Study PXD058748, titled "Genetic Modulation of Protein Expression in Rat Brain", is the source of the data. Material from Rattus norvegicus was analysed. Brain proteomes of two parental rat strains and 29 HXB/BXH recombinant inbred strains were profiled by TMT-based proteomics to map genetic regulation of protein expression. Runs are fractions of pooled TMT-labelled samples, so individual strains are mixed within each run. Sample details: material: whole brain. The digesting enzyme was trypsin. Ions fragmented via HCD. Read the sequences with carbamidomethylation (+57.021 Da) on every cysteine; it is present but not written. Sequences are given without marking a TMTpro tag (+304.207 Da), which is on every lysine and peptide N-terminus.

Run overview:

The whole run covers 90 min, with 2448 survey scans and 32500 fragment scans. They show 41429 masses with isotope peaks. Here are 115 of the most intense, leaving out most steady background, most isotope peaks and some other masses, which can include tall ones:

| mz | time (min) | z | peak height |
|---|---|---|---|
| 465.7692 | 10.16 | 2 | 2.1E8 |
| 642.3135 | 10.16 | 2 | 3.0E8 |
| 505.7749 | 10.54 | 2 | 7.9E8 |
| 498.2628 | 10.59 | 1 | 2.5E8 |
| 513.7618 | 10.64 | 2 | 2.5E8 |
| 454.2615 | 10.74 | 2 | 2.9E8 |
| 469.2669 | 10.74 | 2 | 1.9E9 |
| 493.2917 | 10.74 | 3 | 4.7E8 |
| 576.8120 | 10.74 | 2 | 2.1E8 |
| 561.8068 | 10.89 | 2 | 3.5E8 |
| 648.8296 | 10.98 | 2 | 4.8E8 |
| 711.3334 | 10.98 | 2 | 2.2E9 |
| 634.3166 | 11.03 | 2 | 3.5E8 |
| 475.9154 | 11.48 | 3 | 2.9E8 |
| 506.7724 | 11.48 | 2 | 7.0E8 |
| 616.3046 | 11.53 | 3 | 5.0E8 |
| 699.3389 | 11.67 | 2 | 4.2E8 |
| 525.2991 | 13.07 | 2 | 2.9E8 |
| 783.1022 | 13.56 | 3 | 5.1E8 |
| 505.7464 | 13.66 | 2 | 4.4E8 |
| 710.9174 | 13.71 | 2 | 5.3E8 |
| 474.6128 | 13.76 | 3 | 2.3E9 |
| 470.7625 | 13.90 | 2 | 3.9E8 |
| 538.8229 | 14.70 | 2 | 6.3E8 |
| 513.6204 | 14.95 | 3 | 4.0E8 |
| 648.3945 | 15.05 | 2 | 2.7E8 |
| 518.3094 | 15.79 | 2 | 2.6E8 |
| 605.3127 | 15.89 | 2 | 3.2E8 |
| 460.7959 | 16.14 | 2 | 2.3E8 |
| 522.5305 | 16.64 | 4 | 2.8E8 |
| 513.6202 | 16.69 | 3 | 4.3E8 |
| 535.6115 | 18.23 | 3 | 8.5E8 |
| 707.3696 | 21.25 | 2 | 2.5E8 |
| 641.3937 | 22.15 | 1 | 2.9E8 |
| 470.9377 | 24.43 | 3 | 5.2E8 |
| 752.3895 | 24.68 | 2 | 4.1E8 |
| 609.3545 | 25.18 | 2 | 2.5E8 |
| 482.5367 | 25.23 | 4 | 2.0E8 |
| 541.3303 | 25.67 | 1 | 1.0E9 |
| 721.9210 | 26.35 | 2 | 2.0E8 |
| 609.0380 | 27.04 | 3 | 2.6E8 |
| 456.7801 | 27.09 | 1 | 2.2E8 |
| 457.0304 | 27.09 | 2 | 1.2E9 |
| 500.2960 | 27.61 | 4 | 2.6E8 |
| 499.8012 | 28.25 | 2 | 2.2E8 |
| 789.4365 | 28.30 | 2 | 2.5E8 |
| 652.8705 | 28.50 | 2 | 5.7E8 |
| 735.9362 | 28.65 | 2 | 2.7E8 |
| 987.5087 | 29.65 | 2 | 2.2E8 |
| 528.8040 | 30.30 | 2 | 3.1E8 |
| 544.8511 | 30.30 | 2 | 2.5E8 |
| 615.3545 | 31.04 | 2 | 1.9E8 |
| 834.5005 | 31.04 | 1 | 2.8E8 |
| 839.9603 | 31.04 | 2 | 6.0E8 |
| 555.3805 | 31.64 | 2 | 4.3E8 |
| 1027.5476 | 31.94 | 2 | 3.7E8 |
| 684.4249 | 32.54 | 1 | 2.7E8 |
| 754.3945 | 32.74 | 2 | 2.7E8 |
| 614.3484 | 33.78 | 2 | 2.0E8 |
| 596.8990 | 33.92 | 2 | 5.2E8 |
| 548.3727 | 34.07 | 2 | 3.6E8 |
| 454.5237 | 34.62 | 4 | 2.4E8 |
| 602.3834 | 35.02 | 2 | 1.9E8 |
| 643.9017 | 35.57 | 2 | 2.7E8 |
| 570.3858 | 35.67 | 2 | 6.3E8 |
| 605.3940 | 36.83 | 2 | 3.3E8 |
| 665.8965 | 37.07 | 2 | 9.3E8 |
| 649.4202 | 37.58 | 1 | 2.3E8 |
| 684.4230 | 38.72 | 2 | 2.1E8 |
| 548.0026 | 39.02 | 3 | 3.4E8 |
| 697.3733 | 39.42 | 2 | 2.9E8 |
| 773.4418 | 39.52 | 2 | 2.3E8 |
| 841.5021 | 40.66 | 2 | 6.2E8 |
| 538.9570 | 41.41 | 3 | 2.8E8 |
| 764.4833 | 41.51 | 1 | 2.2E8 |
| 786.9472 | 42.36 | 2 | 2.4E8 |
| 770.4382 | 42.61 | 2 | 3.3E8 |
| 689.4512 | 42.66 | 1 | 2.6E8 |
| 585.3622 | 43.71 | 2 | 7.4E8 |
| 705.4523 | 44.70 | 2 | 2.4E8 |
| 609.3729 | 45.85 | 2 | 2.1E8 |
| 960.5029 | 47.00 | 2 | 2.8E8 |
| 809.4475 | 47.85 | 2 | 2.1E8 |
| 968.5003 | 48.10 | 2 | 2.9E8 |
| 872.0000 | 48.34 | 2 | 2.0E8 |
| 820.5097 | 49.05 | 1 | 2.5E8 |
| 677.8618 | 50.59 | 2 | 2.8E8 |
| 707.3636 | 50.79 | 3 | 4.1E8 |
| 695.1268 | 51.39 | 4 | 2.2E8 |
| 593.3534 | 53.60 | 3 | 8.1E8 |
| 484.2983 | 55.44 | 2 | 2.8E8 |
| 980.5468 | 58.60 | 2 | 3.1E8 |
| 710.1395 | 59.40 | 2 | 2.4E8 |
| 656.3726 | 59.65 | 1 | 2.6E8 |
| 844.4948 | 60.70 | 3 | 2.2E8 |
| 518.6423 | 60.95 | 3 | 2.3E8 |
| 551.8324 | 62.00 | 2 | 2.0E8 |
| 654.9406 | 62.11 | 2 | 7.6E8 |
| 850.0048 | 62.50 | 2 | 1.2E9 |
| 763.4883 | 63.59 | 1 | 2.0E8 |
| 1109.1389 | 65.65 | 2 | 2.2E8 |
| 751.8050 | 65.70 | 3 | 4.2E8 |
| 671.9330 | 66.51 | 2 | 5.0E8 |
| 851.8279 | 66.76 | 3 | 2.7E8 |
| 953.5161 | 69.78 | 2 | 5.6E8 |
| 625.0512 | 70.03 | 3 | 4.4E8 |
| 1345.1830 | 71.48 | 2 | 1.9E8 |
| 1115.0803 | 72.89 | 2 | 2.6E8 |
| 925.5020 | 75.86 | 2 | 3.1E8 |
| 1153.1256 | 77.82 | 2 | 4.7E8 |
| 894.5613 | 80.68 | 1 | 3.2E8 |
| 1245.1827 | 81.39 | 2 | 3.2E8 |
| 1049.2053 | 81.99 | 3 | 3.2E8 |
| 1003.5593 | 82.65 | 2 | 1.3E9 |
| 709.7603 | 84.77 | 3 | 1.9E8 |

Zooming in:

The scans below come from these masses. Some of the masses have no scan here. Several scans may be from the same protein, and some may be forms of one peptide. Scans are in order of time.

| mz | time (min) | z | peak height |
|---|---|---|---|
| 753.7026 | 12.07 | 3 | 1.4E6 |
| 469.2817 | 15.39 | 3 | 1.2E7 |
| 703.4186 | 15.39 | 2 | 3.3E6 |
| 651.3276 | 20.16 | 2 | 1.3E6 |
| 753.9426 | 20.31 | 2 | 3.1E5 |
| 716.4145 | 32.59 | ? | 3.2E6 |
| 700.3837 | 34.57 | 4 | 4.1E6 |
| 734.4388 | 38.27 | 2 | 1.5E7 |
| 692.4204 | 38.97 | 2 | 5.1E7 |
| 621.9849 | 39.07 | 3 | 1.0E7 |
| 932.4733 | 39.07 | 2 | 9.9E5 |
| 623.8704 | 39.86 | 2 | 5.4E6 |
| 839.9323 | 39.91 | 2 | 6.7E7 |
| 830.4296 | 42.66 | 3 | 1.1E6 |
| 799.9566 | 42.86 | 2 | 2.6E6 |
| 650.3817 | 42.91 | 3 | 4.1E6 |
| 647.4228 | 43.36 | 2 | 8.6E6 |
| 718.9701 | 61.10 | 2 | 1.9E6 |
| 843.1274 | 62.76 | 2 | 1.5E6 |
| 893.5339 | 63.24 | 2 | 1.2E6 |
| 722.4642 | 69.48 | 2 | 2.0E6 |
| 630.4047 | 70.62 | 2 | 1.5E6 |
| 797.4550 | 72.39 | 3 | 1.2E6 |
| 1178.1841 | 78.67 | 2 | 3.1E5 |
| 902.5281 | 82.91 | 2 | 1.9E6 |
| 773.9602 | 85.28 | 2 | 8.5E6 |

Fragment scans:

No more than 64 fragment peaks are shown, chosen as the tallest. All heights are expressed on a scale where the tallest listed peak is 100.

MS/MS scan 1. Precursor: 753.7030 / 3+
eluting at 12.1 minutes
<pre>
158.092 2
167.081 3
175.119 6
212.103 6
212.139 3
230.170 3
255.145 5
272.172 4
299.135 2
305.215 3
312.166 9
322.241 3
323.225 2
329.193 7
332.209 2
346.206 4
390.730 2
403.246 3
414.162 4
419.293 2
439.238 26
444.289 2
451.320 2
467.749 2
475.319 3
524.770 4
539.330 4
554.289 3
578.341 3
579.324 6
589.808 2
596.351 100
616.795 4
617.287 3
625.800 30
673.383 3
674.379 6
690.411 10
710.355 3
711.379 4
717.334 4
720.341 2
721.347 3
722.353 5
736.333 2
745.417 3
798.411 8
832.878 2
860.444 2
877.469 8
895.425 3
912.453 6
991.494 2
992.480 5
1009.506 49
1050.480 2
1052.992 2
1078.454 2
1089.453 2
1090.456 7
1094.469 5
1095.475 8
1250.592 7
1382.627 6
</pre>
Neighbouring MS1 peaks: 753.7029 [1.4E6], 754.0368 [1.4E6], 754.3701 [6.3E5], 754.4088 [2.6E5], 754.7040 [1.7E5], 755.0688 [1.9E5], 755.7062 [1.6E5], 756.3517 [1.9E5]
Interpreted peaks: 175.12: y1 +R; 272.17: y2 +P; 329.19: y3 +G; 539.33: y5 +PL; 596.35: y6 +G; 711.38: y7 +D; 798.41: y8 +S; 912.45: y9 +N; 1009.51: y10 +P; 1382.63: y14; 346.21: b3(2+) +RTE; 877.47: b5 +AD; 439.24: b5(2+); 467.75: b6(2+) +G; 524.77: b7(2+) +N; 1250.59: b9 +SD; 625.80: b9(2+); 158.09: y1-NH3; 255.15: y2-NH3; 312.17: y3-NH3; 579.32: y6-NH3; 895.43: y9-NH3; 991.49: y10-H2O; 992.48: y10-NH3; 674.38: b3-NH3; 745.42: b4-NH3; 860.44: b5-NH3; 616.80: b9-H2O(2+); 617.29: b9-NH3(2+); 212.10: int(PN); 299.14: int(PNS); 414.16: int(NSDP); 305.22: tag ion
Interpretation: RTEADGNSDPNSDGPLGPR (confidence 99%)
From: Protocadherin 9 (Pcdh9, A0A8I5ZK96)

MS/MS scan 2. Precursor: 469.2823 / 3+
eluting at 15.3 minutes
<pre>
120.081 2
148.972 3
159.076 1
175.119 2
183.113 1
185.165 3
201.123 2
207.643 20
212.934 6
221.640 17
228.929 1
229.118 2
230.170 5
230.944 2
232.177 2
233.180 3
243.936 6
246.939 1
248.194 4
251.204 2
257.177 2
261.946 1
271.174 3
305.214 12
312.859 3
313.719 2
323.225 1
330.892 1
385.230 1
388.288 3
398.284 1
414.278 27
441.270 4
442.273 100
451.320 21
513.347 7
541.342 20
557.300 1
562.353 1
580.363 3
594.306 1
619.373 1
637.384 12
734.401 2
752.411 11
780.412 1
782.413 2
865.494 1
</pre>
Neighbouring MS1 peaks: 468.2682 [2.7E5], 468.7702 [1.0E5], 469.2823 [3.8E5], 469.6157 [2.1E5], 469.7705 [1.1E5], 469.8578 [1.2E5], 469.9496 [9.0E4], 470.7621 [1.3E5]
Interpreted peaks: 451.32: y1 +K; 637.38: y3 +AD; 752.41: y4 +D; 865.49: y5 +I; 541.34: b2 +VH; 271.17: b2(2+); 385.23: b4(2+) +ID; 619.37: y3-H2O; 734.40: y4-H2O; 513.35: a2; 305.21: tag ion
Interpretation: VHIDADK (confidence 75%); alternatively HVIDADK (confidence 15%)
The peaks leave doubt about the order of one residue pair.
From: Centromere protein F (Cenpf, E9PT83), if the peptide is right

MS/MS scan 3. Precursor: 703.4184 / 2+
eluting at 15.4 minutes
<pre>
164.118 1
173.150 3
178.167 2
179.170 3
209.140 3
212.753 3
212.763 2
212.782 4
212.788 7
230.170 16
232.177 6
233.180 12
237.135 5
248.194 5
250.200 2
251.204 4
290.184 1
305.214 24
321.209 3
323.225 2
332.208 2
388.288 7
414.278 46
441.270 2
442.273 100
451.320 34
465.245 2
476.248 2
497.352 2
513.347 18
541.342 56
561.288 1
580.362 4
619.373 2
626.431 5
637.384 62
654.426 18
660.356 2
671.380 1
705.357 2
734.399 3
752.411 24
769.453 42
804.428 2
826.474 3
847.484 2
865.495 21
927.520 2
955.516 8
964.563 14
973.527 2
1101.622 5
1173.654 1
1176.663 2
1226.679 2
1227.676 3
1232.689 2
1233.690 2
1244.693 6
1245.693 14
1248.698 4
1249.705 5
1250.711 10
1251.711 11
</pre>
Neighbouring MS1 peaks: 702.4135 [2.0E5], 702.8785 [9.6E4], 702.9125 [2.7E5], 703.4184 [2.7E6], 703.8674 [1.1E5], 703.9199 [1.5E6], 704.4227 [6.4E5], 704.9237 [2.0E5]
Interpreted peaks: 451.32: y1 +K; 637.38: y3 +AD; 752.41: y4 +D; 865.50: y5 +I; 964.56: y6 +V; 442.27: b1 +H; 541.34: b2 +V; 654.43: b3 +I; 769.45: b4 +D; 955.52: b6 +AD; 619.37: y3-H2O; 734.40: y4-H2O; 847.48: y5-H2O; 414.28: a1; 513.35: a2; 626.43: a3; 927.52: a6; 305.21: tag ion
Interpretation: HVIDADK (confidence 40%); alternatively VHIDADK (confidence 35%); alternatively none of these (confidence 25%)
The peaks leave doubt about the order of one residue pair.

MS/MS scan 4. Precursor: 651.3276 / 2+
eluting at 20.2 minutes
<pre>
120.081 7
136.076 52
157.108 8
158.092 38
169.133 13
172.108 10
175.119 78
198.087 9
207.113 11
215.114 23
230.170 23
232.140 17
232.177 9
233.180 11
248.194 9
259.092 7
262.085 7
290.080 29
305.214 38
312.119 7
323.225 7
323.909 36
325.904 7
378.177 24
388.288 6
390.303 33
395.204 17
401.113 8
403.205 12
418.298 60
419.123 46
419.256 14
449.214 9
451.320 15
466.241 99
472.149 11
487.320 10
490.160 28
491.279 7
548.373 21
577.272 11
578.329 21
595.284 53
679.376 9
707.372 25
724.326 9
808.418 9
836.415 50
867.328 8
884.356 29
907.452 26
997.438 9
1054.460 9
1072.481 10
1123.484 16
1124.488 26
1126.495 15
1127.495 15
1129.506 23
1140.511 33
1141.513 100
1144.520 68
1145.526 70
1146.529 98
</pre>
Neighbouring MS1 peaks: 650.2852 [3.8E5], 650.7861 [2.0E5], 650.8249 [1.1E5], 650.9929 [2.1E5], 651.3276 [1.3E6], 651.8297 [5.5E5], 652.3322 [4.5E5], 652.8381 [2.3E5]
Interpreted peaks: 175.12: y1 +R; 232.14: y2 +G; 395.20: y3 +Y; 466.24: y4 +A; 595.28: y5 +E; 724.33: y6 +E; 884.36: y7 +C; 418.30: b1 +I; 578.33: b2 +C; 707.37: b3 +E; 836.42: b4 +E; 907.45: b5 +A; 157.11: y1-H2O; 158.09: y1-NH3; 215.11: y2-NH3; 378.18: y3-NH3; 449.21: y4-NH3; 577.27: y5-H2O; 867.33: y7-NH3; 390.30: a1; 679.38: a3; 808.42: a4; 259.09: int(EE); 262.09: int(CE-CO); 290.08: int(CE); 401.11: int(CEE-H2O); 419.12: int(CEE); 490.16: int(CEEA); 136.08: imm(Y); 305.21: tag ion
Interpretation: ICEEAYGR (confidence 99%)
From: 2-oxoglutarate dehydrogenase-like, mitochondrial (Ogdhl, D3ZQD3)

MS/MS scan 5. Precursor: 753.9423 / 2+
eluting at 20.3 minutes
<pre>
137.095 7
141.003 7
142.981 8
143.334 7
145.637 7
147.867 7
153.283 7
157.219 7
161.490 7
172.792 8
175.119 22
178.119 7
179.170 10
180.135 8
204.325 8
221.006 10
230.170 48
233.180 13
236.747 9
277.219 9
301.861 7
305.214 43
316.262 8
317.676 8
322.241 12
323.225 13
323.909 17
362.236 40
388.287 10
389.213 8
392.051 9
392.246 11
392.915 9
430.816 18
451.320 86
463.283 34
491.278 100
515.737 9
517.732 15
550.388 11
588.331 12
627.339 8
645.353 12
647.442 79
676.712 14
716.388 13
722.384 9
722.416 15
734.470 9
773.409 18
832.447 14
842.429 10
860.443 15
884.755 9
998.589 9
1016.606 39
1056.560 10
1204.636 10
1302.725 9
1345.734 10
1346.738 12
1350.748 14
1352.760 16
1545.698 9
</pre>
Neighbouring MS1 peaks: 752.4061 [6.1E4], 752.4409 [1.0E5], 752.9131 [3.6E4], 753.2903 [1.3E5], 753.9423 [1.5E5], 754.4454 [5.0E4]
Interpreted peaks: 451.32: y1 +K; 550.39: y2 +V; 647.44: y3 +P; 734.47: y4 +S; 1016.61: y8; 362.24: b1 +G; 491.28: b2 +E; 588.33: b3 +P; 645.35: b4 +G; 716.39: b5 +A; 773.41: b6 +G; 860.44: b7 +S; 1056.56: b9 +PV; 998.59: y8-H2O; 627.34: b4-H2O; 842.43: b7-H2O; 463.28: a2; 832.45: a7; 305.21: tag ion
Interpretation: GEPGAGSPVK (confidence 99%)
From: 5-oxoprolinase (Oplah, P97608)

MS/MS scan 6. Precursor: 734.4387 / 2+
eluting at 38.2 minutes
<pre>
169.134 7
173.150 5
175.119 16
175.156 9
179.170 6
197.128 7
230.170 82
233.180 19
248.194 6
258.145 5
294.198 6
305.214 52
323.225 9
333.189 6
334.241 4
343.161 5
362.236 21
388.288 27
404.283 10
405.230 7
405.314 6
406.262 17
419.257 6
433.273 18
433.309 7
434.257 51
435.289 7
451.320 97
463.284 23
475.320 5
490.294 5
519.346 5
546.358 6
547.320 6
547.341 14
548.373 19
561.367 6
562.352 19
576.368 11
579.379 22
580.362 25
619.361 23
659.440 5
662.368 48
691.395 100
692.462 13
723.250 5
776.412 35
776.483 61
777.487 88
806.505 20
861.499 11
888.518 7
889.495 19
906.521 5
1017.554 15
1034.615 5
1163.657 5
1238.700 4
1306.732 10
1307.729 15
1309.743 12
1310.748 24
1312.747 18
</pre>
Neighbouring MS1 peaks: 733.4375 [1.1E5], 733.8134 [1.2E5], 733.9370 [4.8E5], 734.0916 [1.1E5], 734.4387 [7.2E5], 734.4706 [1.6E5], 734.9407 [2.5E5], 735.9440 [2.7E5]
Interpreted peaks: 451.32: y1 +K; 579.38: y2 +Q; 692.46: y3 +L; 806.51: y4 +N; 1034.62: y6 +LD; 434.26: b1 +E; 547.34: b2 +L; 662.37: b3 +D; 776.41: b4 +N; 889.50: b5 +L; 1017.55: b6 +Q; 433.31: y1-H2O; 561.37: y2-H2O; 562.35: y2-NH3; 406.26: a1; 519.35: a2; 861.50: a5; 343.16: int(LDN); 305.21: tag ion
Interpretation: ELDNLQK (confidence 99%)
From: Leucine rich repeat containing 40 (Lrrc40, A0A8I6GL58)

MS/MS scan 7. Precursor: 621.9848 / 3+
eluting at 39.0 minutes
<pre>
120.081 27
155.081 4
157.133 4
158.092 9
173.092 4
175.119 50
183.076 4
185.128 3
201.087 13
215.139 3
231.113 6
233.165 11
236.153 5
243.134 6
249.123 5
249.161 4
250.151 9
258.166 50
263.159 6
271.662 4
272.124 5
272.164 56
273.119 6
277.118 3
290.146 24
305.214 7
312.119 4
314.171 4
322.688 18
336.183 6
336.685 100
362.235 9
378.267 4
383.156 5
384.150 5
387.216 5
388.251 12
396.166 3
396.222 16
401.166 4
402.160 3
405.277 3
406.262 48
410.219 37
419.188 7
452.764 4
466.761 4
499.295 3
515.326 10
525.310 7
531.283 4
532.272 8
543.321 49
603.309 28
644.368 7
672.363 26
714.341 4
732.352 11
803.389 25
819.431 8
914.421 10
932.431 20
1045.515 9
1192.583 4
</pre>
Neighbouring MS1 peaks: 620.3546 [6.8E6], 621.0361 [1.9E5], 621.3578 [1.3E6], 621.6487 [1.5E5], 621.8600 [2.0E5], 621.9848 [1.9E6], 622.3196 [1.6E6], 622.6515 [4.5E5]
Interpreted peaks: 175.12: y1 +R; 290.15: y2 +D; 419.19: y3 +E; 532.27: y4 +I; 603.31: y5 +A; 732.35: y6 +E; 803.39: y7 +A; 932.43: y8 +E; 1045.52: y9 +I; 1192.58: y10 +F; 406.26: b1 +T; 543.32: b2 +H; 272.16: b2(2+); 672.36: b3 +E; 336.69: b3(2+); 819.43: b4 +F; 410.22: b4(2+); 466.76: b5(2+) +I; 531.28: b6(2+) +E; 158.09: y1-NH3; 273.12: y2-NH3; 402.16: y3-NH3; 714.34: y6-H2O; 914.42: y8-H2O; 525.31: b2-H2O; 263.16: b2-H2O(2+); 378.27: a1; 515.33: a2; 644.37: a3; 157.13: int(AI-CO); 173.09: int(EA-CO); 183.08: int(EA-H2O); 185.13: int(AI); 201.09: int(EA); 215.14: int(IE-CO); 243.13: int(IE); 249.12: int(EF-CO); 272.12: int(AEA); 277.12: int(EF); 314.17: int(IEA); 401.17: int(EAEA); 120.08: imm(F); 305.21: tag ion
Interpretation: THEFIEAEAIEDR (confidence 99%)
From: SAFB-like transcription modulator (Sltm, A0A0G2K904)

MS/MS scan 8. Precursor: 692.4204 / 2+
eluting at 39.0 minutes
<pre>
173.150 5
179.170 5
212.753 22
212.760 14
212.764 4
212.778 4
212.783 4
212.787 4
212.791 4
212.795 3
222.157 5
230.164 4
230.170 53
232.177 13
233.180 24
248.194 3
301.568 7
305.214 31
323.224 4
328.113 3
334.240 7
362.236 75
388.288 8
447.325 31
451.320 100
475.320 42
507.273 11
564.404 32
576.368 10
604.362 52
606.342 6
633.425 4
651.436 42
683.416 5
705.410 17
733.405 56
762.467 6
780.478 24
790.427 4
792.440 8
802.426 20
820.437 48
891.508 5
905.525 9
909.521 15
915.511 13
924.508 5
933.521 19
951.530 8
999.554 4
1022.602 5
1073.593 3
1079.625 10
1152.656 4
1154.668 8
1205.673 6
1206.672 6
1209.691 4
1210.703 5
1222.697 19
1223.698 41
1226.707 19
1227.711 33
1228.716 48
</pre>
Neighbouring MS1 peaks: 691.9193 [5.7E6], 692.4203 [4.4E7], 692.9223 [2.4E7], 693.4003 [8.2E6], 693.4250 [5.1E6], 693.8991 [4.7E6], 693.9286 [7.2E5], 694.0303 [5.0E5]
Interpreted peaks: 451.32: y1 +K; 564.40: y2 +L; 651.44: y3 +S; 780.48: y4 +E; 909.52: y5 +E; 1022.60: y6 +I; 362.24: b1 +G; 475.32: b2 +I; 604.36: b3 +E; 733.41: b4 +E; 820.44: b5 +S; 933.52: b6 +L; 633.43: y3-H2O; 762.47: y4-H2O; 891.51: y5-H2O; 802.43: b5-H2O; 915.51: b6-H2O; 334.24: a1; 447.33: a2; 576.37: a3; 705.41: a4; 792.44: a5; 905.53: a6; 683.42: p-H2O(2+); 305.21: tag ion
Interpretation: GIEESLK (confidence 99%)
From: Hydroxyacyl-coenzyme A dehydrogenase, mitochondrial (Hadh, Q9WVK7)

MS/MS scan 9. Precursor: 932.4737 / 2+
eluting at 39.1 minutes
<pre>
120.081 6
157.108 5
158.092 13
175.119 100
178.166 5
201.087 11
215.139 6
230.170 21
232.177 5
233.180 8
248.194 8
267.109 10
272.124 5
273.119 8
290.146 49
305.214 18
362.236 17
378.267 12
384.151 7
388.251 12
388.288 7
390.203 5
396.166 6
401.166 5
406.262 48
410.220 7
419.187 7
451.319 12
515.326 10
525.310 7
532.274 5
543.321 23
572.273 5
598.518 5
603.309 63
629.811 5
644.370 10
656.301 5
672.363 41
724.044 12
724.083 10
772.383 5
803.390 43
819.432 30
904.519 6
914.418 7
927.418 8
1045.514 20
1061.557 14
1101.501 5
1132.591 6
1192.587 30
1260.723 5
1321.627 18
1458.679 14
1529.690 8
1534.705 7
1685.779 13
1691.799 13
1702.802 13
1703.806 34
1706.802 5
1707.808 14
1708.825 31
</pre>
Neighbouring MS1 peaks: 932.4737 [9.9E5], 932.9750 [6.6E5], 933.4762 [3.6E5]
Same neutral mass as scan 7, in a different charge state and at about the same time. Recurring here: scan 7's y1, y2, y3, y4, y5, y7, y9 and y10.
Interpreted peaks: 175.12: y1 +R; 290.15: y2 +D; 419.19: y3 +E; 532.27: y4 +I; 603.31: y5 +A; 803.39: y7 +AE; 1045.51: y9 +IE; 1192.59: y10 +F; 1321.63: y11 +E; 1458.68: y12 +H; 406.26: b1 +T; 543.32: b2 +H; 672.36: b3 +E; 819.43: b4 +F; 1061.56: b6 +IE; 1132.59: b7 +A; 157.11: y1-H2O; 158.09: y1-NH3; 273.12: y2-NH3; 914.42: y8-H2O; 525.31: b2-H2O; 378.27: a1; 515.33: a2; 644.37: a3; 201.09: int(EA); 267.11: int(HE); 272.12: int(AEA); 390.20: int(EFI); 401.17: int(EAEA); 120.08: imm(F); 305.21: tag ion
Interpretation: THEFIEAEAIEDR (confidence 99%)
From: SAFB-like transcription modulator (Sltm, A0A0G2K904)

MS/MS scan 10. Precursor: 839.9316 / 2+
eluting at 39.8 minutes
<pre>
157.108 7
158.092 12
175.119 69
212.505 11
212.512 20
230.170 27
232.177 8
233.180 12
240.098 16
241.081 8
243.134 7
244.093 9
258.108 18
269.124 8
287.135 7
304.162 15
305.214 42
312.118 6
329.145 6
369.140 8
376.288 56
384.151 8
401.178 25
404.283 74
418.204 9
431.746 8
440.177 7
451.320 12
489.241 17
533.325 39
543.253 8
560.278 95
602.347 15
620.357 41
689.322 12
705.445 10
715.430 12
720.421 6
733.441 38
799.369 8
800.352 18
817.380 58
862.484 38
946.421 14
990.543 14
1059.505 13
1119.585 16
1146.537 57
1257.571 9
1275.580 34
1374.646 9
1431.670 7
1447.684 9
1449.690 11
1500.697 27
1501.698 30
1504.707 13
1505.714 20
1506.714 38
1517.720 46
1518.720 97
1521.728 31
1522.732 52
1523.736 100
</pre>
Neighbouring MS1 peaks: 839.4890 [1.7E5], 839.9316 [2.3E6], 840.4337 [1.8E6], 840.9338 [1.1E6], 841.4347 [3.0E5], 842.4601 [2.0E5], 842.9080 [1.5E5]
Interpreted peaks: 175.12: y1 +R; 304.16: y2 +E; 418.20: y3 +N; 489.24: y4 +A; 560.28: y5 +A; 689.32: y6 +E; 817.38: y7 +Q; 946.42: y8 +E; 1059.51: y9 +L; 1146.54: y10 +S; 1275.58: y11 +E; 404.28: b1 +V; 533.33: b2 +E; 620.36: b3 +S; 733.44: b4 +L; 862.48: b5 +E; 990.54: b6 +Q; 1119.59: b7 +E; 157.11: y1-H2O; 158.09: y1-NH3; 287.14: y2-NH3; 401.18: y3-NH3; 543.25: y5-NH3; 799.37: y7-H2O; 800.35: y7-NH3; 1257.57: y11-H2O; 602.35: b3-H2O; 715.43: b4-H2O; 376.29: a1; 705.45: a4; 240.10: int(EQ-H2O); 243.13: int(LE); 244.09: int(NE); 258.11: int(EQ); 329.15: int(QEA); 305.21: tag ion
Interpretation: VESLEQEAANER (confidence 99%)
From: Amyloid-beta precursor protein (App, P08592)

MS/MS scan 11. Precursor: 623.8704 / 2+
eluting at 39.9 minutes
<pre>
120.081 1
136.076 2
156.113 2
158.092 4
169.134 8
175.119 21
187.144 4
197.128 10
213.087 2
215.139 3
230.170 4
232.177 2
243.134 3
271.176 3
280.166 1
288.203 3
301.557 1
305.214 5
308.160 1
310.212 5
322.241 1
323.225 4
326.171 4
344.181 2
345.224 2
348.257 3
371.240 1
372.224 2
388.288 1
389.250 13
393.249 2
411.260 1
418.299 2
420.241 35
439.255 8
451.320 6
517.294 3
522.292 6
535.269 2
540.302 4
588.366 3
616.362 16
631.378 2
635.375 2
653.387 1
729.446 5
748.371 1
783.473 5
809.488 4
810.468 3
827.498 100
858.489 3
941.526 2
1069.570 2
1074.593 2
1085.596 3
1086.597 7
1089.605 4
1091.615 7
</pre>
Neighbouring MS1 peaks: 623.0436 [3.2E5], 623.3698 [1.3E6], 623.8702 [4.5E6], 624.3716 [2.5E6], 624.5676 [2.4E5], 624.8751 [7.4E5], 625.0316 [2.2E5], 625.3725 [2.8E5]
Interpreted peaks: 175.12: y1 +R; 288.20: y2 +I; 389.25: y3 +T; 631.38: y5 +IE; 827.50: y7 +PV; 420.24: b1 +D; 517.29: b2 +P; 616.36: b3 +V; 729.45: b4 +I; 858.49: b5 +E; 158.09: y1-NH3; 271.18: y2-NH3; 371.24: y3-H2O; 372.22: y3-NH3; 809.49: y7-H2O; 810.47: y7-NH3; 941.53: b6-H2O; 588.37: a3; 169.13: int(PV-CO); 187.14: int(TI-CO); 197.13: int(PV); 215.14: int(TI); 243.13: int(IE); 310.21: int(PVI); 326.17: int(IET-H2O); 344.18: int(IET); 439.26: int(PVIE); 540.30: int(PVIET); 653.39: int(PVIETI); 305.21: tag ion
Interpretation: DPVIETIR (confidence 99%)
From: Alpha-1-inhibitor 3 (A1i3, P14046) (or a close relative)

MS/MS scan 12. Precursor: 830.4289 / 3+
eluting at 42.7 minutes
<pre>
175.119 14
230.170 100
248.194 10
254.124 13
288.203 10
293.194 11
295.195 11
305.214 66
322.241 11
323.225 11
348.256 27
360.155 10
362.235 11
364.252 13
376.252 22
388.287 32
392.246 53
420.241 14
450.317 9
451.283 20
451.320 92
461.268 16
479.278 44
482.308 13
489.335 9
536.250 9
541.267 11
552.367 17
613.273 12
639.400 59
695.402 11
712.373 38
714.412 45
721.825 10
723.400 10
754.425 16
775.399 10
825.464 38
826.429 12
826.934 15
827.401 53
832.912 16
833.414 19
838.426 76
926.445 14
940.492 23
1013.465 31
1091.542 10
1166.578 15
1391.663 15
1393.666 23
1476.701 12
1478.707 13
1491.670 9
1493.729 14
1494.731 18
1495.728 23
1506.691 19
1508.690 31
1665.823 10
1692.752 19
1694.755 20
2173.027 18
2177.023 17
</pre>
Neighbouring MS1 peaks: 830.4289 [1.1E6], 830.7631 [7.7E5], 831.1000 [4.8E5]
Interpreted peaks: 451.32: y1 +K; 552.37: y2 +T; 639.40: y3 +S; 754.43: y4 +D; 825.46: y5 +A; 940.49: y6 +D; 826.43: y12(2+); 392.25: b1 +S; 479.28: b2 +S; 723.40: b4 +PF; 838.43: b5 +D; 775.40: b11(2+); 832.91: b12(2+) +D; 461.27: b2-H2O; 1091.54: b7-NH3; 364.25: a1; 451.28: a2; 695.40: a4; 360.16: int(PFD); 305.21: tag ion; 826.93: y12(2+) 13C; 833.41: b12(2+) 13C
Interpretation: SSPFDNRLNVDDADSTK (confidence 99%)
From: Secretogranin-3 (Scg3, P47868)

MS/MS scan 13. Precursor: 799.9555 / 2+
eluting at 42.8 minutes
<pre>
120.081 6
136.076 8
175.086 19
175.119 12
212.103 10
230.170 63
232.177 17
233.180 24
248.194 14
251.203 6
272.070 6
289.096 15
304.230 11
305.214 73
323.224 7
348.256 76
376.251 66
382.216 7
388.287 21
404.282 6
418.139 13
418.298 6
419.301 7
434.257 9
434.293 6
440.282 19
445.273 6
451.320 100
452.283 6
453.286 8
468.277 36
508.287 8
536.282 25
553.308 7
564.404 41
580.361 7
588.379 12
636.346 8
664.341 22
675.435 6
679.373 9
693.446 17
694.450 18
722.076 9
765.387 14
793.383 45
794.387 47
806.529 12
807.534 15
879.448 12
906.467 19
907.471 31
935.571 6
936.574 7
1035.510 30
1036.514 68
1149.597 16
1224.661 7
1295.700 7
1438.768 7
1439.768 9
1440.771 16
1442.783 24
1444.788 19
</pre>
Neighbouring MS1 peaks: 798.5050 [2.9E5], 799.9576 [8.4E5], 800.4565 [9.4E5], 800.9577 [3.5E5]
Interpreted peaks: 451.32: y1 +K; 564.40: y2 +L; 693.45: y3 +E; 806.53: y4 +L; 935.57: y5 +E; 376.25: b1 +A; 536.28: b2 +C; 664.34: b3 +Q; 793.38: b4 +E; 906.47: b5 +L; 1035.51: b6 +E; 434.29: y1-NH3; 675.44: y3-H2O; 348.26: a1; 508.29: a2; 636.35: a3; 765.39: a4; 418.14: int(CQE); 305.21: tag ion; 936.57: y5 13C
Interpretation: ACQELELK (confidence 99%)
From: Succinate--CoA ligase [GDP-forming] subunit beta, mitochondrial (Suclg2, A0A8I6AHY6)

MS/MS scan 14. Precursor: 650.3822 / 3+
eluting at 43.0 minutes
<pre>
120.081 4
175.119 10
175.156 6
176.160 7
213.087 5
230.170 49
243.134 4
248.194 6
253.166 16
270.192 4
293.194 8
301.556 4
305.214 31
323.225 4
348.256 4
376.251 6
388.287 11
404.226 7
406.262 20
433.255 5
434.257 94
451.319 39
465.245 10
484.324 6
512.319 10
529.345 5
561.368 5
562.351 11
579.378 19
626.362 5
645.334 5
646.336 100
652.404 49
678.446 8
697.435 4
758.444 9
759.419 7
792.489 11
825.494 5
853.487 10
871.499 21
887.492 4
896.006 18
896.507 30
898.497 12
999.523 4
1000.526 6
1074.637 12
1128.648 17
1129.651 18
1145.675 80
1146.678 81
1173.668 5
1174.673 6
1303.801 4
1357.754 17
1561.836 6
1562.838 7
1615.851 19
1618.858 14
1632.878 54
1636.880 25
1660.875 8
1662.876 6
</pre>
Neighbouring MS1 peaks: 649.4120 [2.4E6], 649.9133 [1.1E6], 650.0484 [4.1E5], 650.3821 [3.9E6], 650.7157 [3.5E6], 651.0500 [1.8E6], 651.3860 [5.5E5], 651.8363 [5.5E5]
Interpreted peaks: 451.32: y1 +K; 579.38: y2 +Q; 678.45: y3 +V; 792.49: y4 +N; 1303.80: y8; 652.40: y8(2+); 758.44: y10(2+) +PD; 434.26: b1 +E; 646.34: b3 +PD; 759.42: b4 +L; 561.37: y2-H2O; 562.35: y2-NH3; 898.50: b5-NH3; 406.26: a1; 512.32: int(LRLE); 305.21: tag ion
Interpretation: EPDLRLENVQK (confidence 99%)
From: Secretogranin-2 (Scg2, P10362)

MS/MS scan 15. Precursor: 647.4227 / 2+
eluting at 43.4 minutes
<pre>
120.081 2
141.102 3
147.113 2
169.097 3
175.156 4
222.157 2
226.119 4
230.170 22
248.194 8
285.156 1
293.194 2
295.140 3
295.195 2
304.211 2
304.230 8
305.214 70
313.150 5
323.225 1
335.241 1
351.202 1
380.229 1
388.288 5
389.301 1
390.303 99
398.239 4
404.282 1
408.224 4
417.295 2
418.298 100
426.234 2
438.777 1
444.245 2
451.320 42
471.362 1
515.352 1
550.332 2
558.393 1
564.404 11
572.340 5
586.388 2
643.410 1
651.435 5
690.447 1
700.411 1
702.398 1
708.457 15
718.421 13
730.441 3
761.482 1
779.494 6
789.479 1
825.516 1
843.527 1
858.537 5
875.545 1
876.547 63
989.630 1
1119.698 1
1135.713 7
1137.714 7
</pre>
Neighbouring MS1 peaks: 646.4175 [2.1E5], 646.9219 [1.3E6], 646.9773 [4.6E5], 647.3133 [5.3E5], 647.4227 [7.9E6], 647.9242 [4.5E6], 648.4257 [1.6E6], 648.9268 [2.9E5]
Interpreted peaks: 451.32: y1 +K; 564.40: y2 +L; 651.44: y3 +S; 708.46: y4 +G; 779.49: y5 +A; 876.55: y6 +P; 438.78: y6(2+); 418.30: b1 +I; 515.35: b2 +P; 586.39: b3 +A; 643.41: b4 +G; 730.44: b5 +S; 843.53: b6 +L; 690.45: y4-H2O; 761.48: y5-H2O; 858.54: y6-H2O; 825.52: b6-H2O; 390.30: a1; 558.39: a3; 141.10: int(PA-CO); 169.10: int(PA); 226.12: int(PAG); 313.15: int(PAGS); 426.23: int(PAGSL); 305.21: tag ion
Interpretation: IPAGSLK (confidence 99%)
From: Secretogranin-2 (Scg2, P10362)

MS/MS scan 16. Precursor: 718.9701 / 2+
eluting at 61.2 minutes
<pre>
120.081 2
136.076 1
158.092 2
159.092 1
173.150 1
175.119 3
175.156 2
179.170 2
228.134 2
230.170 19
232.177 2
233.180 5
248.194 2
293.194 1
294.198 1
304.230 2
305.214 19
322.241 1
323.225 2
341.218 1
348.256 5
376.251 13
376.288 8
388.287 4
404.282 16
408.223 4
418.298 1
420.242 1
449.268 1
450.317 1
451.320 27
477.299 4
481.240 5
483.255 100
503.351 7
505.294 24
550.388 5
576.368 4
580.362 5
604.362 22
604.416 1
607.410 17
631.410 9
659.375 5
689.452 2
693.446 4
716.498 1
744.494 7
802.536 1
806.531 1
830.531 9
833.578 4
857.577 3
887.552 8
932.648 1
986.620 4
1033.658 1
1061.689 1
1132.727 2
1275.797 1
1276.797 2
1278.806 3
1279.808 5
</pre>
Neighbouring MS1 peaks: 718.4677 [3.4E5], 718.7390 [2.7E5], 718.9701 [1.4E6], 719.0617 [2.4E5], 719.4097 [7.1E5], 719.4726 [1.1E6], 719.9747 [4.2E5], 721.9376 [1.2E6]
Interpreted peaks: 451.32: y1 +K; 550.39: y2 +V; 607.41: y3 +G; 833.58: y5 +LL; 932.65: y6 +V; 1061.69: y7 +E; 376.25: b1 +A; 505.29: b2 +E; 604.36: b3 +V; 830.53: b5 +LL; 887.55: b6 +G; 986.62: b7 +V; 348.26: a1; 477.30: a2; 576.37: a3; 802.54: a5; 305.21: tag ion
Interpretation: AEVLLGVK (confidence 98%)
From: Thrombospondin type-1 domain-containing protein 7A (Thsd7a, F1MA97)

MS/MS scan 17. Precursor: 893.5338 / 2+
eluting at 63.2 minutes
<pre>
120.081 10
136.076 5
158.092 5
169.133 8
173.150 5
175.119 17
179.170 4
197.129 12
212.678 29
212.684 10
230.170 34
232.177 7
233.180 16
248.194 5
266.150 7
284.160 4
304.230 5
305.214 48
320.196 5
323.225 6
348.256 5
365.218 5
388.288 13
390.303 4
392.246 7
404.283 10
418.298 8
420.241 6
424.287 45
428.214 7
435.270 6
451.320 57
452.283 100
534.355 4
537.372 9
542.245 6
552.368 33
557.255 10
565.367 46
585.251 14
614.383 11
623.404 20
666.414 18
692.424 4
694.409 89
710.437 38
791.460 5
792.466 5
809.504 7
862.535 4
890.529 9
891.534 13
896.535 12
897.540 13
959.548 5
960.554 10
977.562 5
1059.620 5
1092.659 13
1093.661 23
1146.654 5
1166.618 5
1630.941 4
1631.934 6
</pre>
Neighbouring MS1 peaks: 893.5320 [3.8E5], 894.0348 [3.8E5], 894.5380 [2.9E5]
Interpreted peaks: 451.32: y1 +K; 552.37: y2 +T; 623.40: y3 +A; 710.44: y4 +S; 809.50: y5 +V; 896.54: y6 +S; 1092.66: y8 +PV; 452.28: b1 +F; 565.37: b2 +L; 694.41: b3 +E; 791.46: b4 +P; 890.53: b5 +V; 977.56: b6 +S; 534.36: y2-H2O; 692.42: y4-H2O; 959.55: b6-H2O; 424.29: a1; 537.37: a2; 666.41: a3; 862.54: a5; 169.13: int(PV-CO); 197.13: int(PV); 266.15: int(PVS-H2O); 284.16: int(PVS); 120.08: imm(F); 305.21: tag ion; 897.54: y6 13C
Interpretation: FLEPVSVSATK (confidence 99%)
From: Archaemetzincin-2 (Amz2, Q400C7)

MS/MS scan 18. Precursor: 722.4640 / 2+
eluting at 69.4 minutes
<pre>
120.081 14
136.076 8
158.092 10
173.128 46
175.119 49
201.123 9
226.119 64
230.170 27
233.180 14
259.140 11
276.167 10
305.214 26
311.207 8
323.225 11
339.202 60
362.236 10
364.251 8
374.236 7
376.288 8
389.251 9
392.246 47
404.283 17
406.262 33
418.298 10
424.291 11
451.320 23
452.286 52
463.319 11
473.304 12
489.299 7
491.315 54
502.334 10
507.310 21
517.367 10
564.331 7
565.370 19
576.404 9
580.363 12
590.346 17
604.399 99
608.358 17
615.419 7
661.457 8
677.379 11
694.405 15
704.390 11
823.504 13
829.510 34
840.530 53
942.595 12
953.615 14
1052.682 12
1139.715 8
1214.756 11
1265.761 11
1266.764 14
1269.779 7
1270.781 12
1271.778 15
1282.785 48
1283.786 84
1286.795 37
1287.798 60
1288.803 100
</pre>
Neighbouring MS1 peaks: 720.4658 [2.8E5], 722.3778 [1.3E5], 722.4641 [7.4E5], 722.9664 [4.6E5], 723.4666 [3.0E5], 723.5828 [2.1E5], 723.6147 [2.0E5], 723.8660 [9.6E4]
Interpreted peaks: 175.12: y1 +R; 276.17: y2 +T; 389.25: y3 +I; 502.33: y4 +I; 615.42: y5 +I; 840.53: y7 +PQ; 953.62: y8 +I; 1052.68: y9 +V; 392.25: b1 +S; 491.32: b2 +V; 604.40: b3 +I; 829.51: b5 +PQ; 942.60: b6 +I; 158.09: y1-NH3; 259.14: y2-NH3; 823.50: y7-NH3; 473.30: b2-H2O; 364.25: a1; 463.32: a2; 576.40: a3; 339.20: int(IPQ); 452.29: int(IPQI); 565.37: int(PQIII); 305.21: tag ion
Interpretation: SVIPQIIITR (confidence 99%)
From: Uncharacterized protein (Spata33, A6IZW5)

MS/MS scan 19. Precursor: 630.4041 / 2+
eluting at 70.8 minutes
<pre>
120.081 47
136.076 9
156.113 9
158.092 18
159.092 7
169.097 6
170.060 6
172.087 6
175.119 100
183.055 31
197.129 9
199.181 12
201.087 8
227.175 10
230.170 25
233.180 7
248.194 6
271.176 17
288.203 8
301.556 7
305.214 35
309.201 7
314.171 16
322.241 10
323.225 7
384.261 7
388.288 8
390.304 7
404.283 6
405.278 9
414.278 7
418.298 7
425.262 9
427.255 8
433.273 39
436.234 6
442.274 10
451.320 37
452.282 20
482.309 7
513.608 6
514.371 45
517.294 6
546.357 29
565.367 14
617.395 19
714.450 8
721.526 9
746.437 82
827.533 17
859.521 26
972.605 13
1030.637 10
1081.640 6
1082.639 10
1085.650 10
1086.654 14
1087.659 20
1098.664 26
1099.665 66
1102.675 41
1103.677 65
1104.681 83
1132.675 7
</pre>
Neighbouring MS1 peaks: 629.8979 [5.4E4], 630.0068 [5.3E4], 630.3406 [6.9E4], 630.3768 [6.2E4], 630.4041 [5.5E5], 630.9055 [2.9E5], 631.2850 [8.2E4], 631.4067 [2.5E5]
Interpreted peaks: 175.12: y1 +R; 288.20: y2 +L; 514.37: y4 +IL; 714.45: y6 +AE; 827.53: y7 +L; 433.27: b1 +Q; 546.36: b2 +L; 617.40: b3 +A; 746.44: b4 +E; 859.52: b5 +I; 972.61: b6 +L; 158.09: y1-NH3; 271.18: y2-NH3; 384.26: y3-NH3; 405.28: a1; 314.17: int(LAE); 427.26: int(LAEI); 305.21: tag ion
Interpretation: QLAEILLR (confidence 99%)
From: Tetratricopeptide repeat protein 7B (Ttc7b, A0A8I6A7F1)

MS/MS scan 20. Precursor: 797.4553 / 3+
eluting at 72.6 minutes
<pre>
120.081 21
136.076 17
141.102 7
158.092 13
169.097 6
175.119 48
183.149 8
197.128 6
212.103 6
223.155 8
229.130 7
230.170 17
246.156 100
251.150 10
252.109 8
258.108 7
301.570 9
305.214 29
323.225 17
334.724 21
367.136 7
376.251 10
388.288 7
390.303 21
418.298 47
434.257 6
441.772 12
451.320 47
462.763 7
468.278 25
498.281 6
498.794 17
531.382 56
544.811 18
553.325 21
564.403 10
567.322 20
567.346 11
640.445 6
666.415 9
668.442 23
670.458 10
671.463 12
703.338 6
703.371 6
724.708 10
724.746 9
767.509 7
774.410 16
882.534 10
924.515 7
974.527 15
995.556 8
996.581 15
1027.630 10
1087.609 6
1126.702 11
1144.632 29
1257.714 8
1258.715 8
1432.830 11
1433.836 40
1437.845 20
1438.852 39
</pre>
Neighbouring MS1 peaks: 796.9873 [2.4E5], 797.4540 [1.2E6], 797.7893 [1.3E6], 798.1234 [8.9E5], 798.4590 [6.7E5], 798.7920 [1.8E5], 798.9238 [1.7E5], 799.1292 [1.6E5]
Interpreted peaks: 175.12: y1 +R; 246.16: y2 +A; 703.37: y7; 774.41: y8 +A; 974.53: y10 +SI; 1087.61: y11 +I; 1144.63: y12 +G; 1257.71: y13 +I; 418.30: b1 +I; 531.38: b2 +L; 668.44: b3 +H; 334.72: b3(2+); 767.51: b4 +V; 882.53: b5 +D; 441.77: b5(2+); 996.58: b6 +N; 498.79: b6(2+); 567.32: b7(2+) +H; 158.09: y1-NH3; 229.13: y2-NH3; 390.30: a1; 640.45: a3; 223.16: int(LH-CO); 251.15: int(LH); 252.11: int(NH); 258.11: int(ADA); 367.14: int(DNH); 305.21: tag ion; 1258.72: y13 13C
Interpretation: ILHVDNHIGISIAGLTADAR (confidence 99%)
From: Proteasome subunit alpha type-1 (Psma1, P18420)

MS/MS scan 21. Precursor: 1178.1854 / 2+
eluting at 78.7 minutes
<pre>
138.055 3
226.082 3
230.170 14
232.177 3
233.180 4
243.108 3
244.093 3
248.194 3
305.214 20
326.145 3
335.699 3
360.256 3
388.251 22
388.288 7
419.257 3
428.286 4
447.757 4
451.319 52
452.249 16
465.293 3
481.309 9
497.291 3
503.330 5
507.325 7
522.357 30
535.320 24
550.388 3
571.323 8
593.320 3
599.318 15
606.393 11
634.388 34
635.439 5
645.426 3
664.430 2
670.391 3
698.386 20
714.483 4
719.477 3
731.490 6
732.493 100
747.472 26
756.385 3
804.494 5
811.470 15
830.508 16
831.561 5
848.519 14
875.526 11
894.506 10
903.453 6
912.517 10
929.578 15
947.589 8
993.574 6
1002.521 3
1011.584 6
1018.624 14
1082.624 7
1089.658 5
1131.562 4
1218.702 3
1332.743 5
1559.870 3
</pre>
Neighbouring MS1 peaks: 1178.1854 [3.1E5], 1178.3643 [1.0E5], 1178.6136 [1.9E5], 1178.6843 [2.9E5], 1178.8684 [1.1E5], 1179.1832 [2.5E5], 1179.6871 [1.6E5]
Interpreted peaks: 451.32: y1 +K; 522.36: y2 +A; 635.44: y3 +L; 732.49: y4 +P; 831.56: y5 +V; 452.25: b1 +M(+15.99); 599.32: b2 +F; 698.39: b3 +V; 811.47: b4 +L; 912.52: b5 +T; 1011.58: b6 +V; 1082.62: b7 +A; 714.48: y4-H2O; 535.32: b2-CH4SO; 634.39: b3-CH4SO; 747.47: b4-CH4SO; 848.52: b5-CH4SO; 894.51: b5-H2O; 947.59: b6-CH4SO; 993.57: b6-H2O; 1018.62: b7-CH4SO; 1089.66: b8-CH4SO; 1218.70: b9-CH4SO; 1332.74: b10-CH4SO; 1559.87: b12-CH4SO; 571.32: a2; 670.39: a3; 226.08: int(EN-H2O); 243.11: int(NQ); 244.09: int(EN); 305.21: tag ion
Interpretation: M(+15.99)FVLTVAAENQVPLAK (confidence 99%)
From: Cadherin-2 (Cdh2, Q9Z1Y3)

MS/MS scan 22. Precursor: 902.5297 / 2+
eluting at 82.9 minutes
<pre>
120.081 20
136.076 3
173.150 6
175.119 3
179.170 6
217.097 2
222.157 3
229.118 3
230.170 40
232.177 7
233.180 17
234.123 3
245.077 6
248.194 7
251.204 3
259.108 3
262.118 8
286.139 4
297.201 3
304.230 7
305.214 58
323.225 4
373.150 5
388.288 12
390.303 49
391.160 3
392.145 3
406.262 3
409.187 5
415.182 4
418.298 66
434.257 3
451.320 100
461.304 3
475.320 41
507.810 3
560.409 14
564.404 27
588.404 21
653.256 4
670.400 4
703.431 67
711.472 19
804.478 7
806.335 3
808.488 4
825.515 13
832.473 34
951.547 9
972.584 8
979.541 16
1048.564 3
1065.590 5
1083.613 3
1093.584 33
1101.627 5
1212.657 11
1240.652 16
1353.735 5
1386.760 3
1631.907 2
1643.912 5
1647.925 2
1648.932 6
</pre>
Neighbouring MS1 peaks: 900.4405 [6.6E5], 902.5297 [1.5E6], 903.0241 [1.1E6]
Interpreted peaks: 451.32: y1 +K; 564.40: y2 +I; 711.47: y3 +F; 825.52: y4 +N; 972.58: y5 +F; 1101.63: y6 +E; 1386.76: y9 +GLD; 418.30: b1 +L; 475.32: b2 +G; 588.40: b3 +L; 703.43: b4 +D; 832.47: b5 +E; 979.54: b6 +F; 1093.58: b7 +N; 1240.65: b8 +F; 1353.74: b9 +I; 808.49: y4-NH3; 1083.61: y6-H2O; 390.30: a1; 560.41: a3; 804.48: a5; 951.55: a6; 1065.59: a7; 1212.66: a8; 229.12: int(LD); 234.12: int(FN-CO); 245.08: int(DE); 262.12: int(FN); 286.14: int(GLD); 373.15: int(EFN-H2O); 391.16: int(EFN); 392.15: int(DEF); 409.19: int(FNF); 415.18: int(GLDE); 120.08: imm(F); 305.21: tag ion
Interpretation: LGLDEFNFIK (confidence 99%)
From: Protein kinase C epsilon type (Prkce, P09216)

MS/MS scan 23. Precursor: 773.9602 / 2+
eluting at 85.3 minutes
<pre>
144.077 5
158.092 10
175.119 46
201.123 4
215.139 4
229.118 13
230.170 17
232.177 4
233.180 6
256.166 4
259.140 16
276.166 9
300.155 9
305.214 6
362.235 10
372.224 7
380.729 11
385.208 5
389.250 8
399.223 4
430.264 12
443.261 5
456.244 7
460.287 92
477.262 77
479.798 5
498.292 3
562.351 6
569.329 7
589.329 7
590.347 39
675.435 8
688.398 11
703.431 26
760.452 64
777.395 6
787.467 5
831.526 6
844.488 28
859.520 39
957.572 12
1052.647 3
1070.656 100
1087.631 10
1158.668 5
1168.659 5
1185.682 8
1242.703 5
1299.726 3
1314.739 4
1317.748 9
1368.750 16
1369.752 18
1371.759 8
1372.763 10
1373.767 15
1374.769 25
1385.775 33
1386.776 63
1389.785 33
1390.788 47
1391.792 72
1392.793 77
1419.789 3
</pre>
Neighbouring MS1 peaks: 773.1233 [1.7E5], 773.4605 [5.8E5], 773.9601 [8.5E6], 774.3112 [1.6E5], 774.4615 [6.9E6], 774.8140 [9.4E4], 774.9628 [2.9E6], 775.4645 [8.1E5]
Interpreted peaks: 175.12: y1 +R; 276.17: y2 +T; 389.25: y3 +L; 460.29: y4 +A; 589.33: y5 +E; 688.40: y6 +V; 787.47: y7 +V; 844.49: y8 +G; 957.57: y9 +I; 1070.66: y10 +L; 1185.68: y11 +D; 362.24: b1 +G; 477.26: b2 +D; 590.35: b3 +L; 703.43: b4 +I; 760.45: b5 +G; 859.52: b6 +V; 1087.63: b8 +VE; 1158.67: b9 +A; 158.09: y1-NH3; 259.14: y2-NH3; 372.22: y3-NH3; 443.26: y4-NH3; 1052.65: y10-H2O; 1168.66: y11-NH3; 562.35: a3; 675.44: a4; 831.53: a6; 201.12: int(DL-CO); 215.14: int(LT); 229.12: int(DL); 256.17: int(GVV); 300.16: int(VEA); 385.21: int(GVVE); 399.22: int(DLIG); 305.21: tag ion
Interpretation: GDLIGVVEALTR (confidence 99%)
From: Patatin-like phospholipase domain containing 6 (Pnpla6, M0R715)

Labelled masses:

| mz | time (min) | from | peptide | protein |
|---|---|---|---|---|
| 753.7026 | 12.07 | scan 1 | RTEADGNSDPNSDGPLGPR | Pcdh9 |
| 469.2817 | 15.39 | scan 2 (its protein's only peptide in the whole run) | VHIDADK (uncertain) | Cenpf, if the peptide is right (rests on one peptide) |
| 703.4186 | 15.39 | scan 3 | HVIDADK (only a guess) | - |
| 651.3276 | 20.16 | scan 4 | ICEEAYGR | Ogdhl |
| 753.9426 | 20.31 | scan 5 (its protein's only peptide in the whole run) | GEPGAGSPVK | Oplah (rests on one peptide) |
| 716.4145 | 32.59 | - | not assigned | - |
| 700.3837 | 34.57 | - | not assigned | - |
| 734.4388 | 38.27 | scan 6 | ELDNLQK | Lrrc40 |
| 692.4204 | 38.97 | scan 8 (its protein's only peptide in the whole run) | GIEESLK | Hadh (rests on one peptide) |
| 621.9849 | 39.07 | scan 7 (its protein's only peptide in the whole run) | THEFIEAEAIEDR | Sltm (rests on one peptide) |
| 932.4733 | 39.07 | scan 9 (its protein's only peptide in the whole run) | THEFIEAEAIEDR | Sltm (rests on one peptide) |
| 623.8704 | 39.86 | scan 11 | DPVIETIR | A1i3 (or a close relative) |
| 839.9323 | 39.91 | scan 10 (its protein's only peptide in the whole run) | VESLEQEAANER | App (rests on one peptide) |
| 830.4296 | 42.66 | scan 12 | SSPFDNRLNVDDADSTK | Scg3 |
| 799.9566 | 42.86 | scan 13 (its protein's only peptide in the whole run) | ACQELELK | Suclg2 (rests on one peptide) |
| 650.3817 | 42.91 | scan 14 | EPDLRLENVQK | Scg2 |
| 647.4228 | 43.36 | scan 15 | IPAGSLK | Scg2 |
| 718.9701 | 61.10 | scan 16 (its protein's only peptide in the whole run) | AEVLLGVK | Thsd7a (rests on one peptide) |
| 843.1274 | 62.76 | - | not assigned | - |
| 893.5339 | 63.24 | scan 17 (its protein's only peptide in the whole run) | FLEPVSVSATK | Amz2 (rests on one peptide) |
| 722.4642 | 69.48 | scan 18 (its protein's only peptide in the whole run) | SVIPQIIITR | Spata33 (rests on one peptide) |
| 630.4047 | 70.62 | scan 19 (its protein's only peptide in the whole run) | QLAEILLR | Ttc7b (rests on one peptide) |
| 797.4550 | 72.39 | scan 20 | ILHVDNHIGISIAGLTADAR | Psma1 |
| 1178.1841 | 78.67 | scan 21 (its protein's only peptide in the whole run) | M(+15.99)FVLTVAAENQVPLAK | Cdh2 (rests on one peptide) |
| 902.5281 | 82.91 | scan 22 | LGLDEFNFIK | Prkce |
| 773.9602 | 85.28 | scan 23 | GDLIGVVEALTR | Pnpla6 |

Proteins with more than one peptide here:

- Scans 14 and 15: 2 peptides of Secretogranin-2 (Scg2, P10362). These scans cover residues 39-49 and 571-577 of its 619 residues.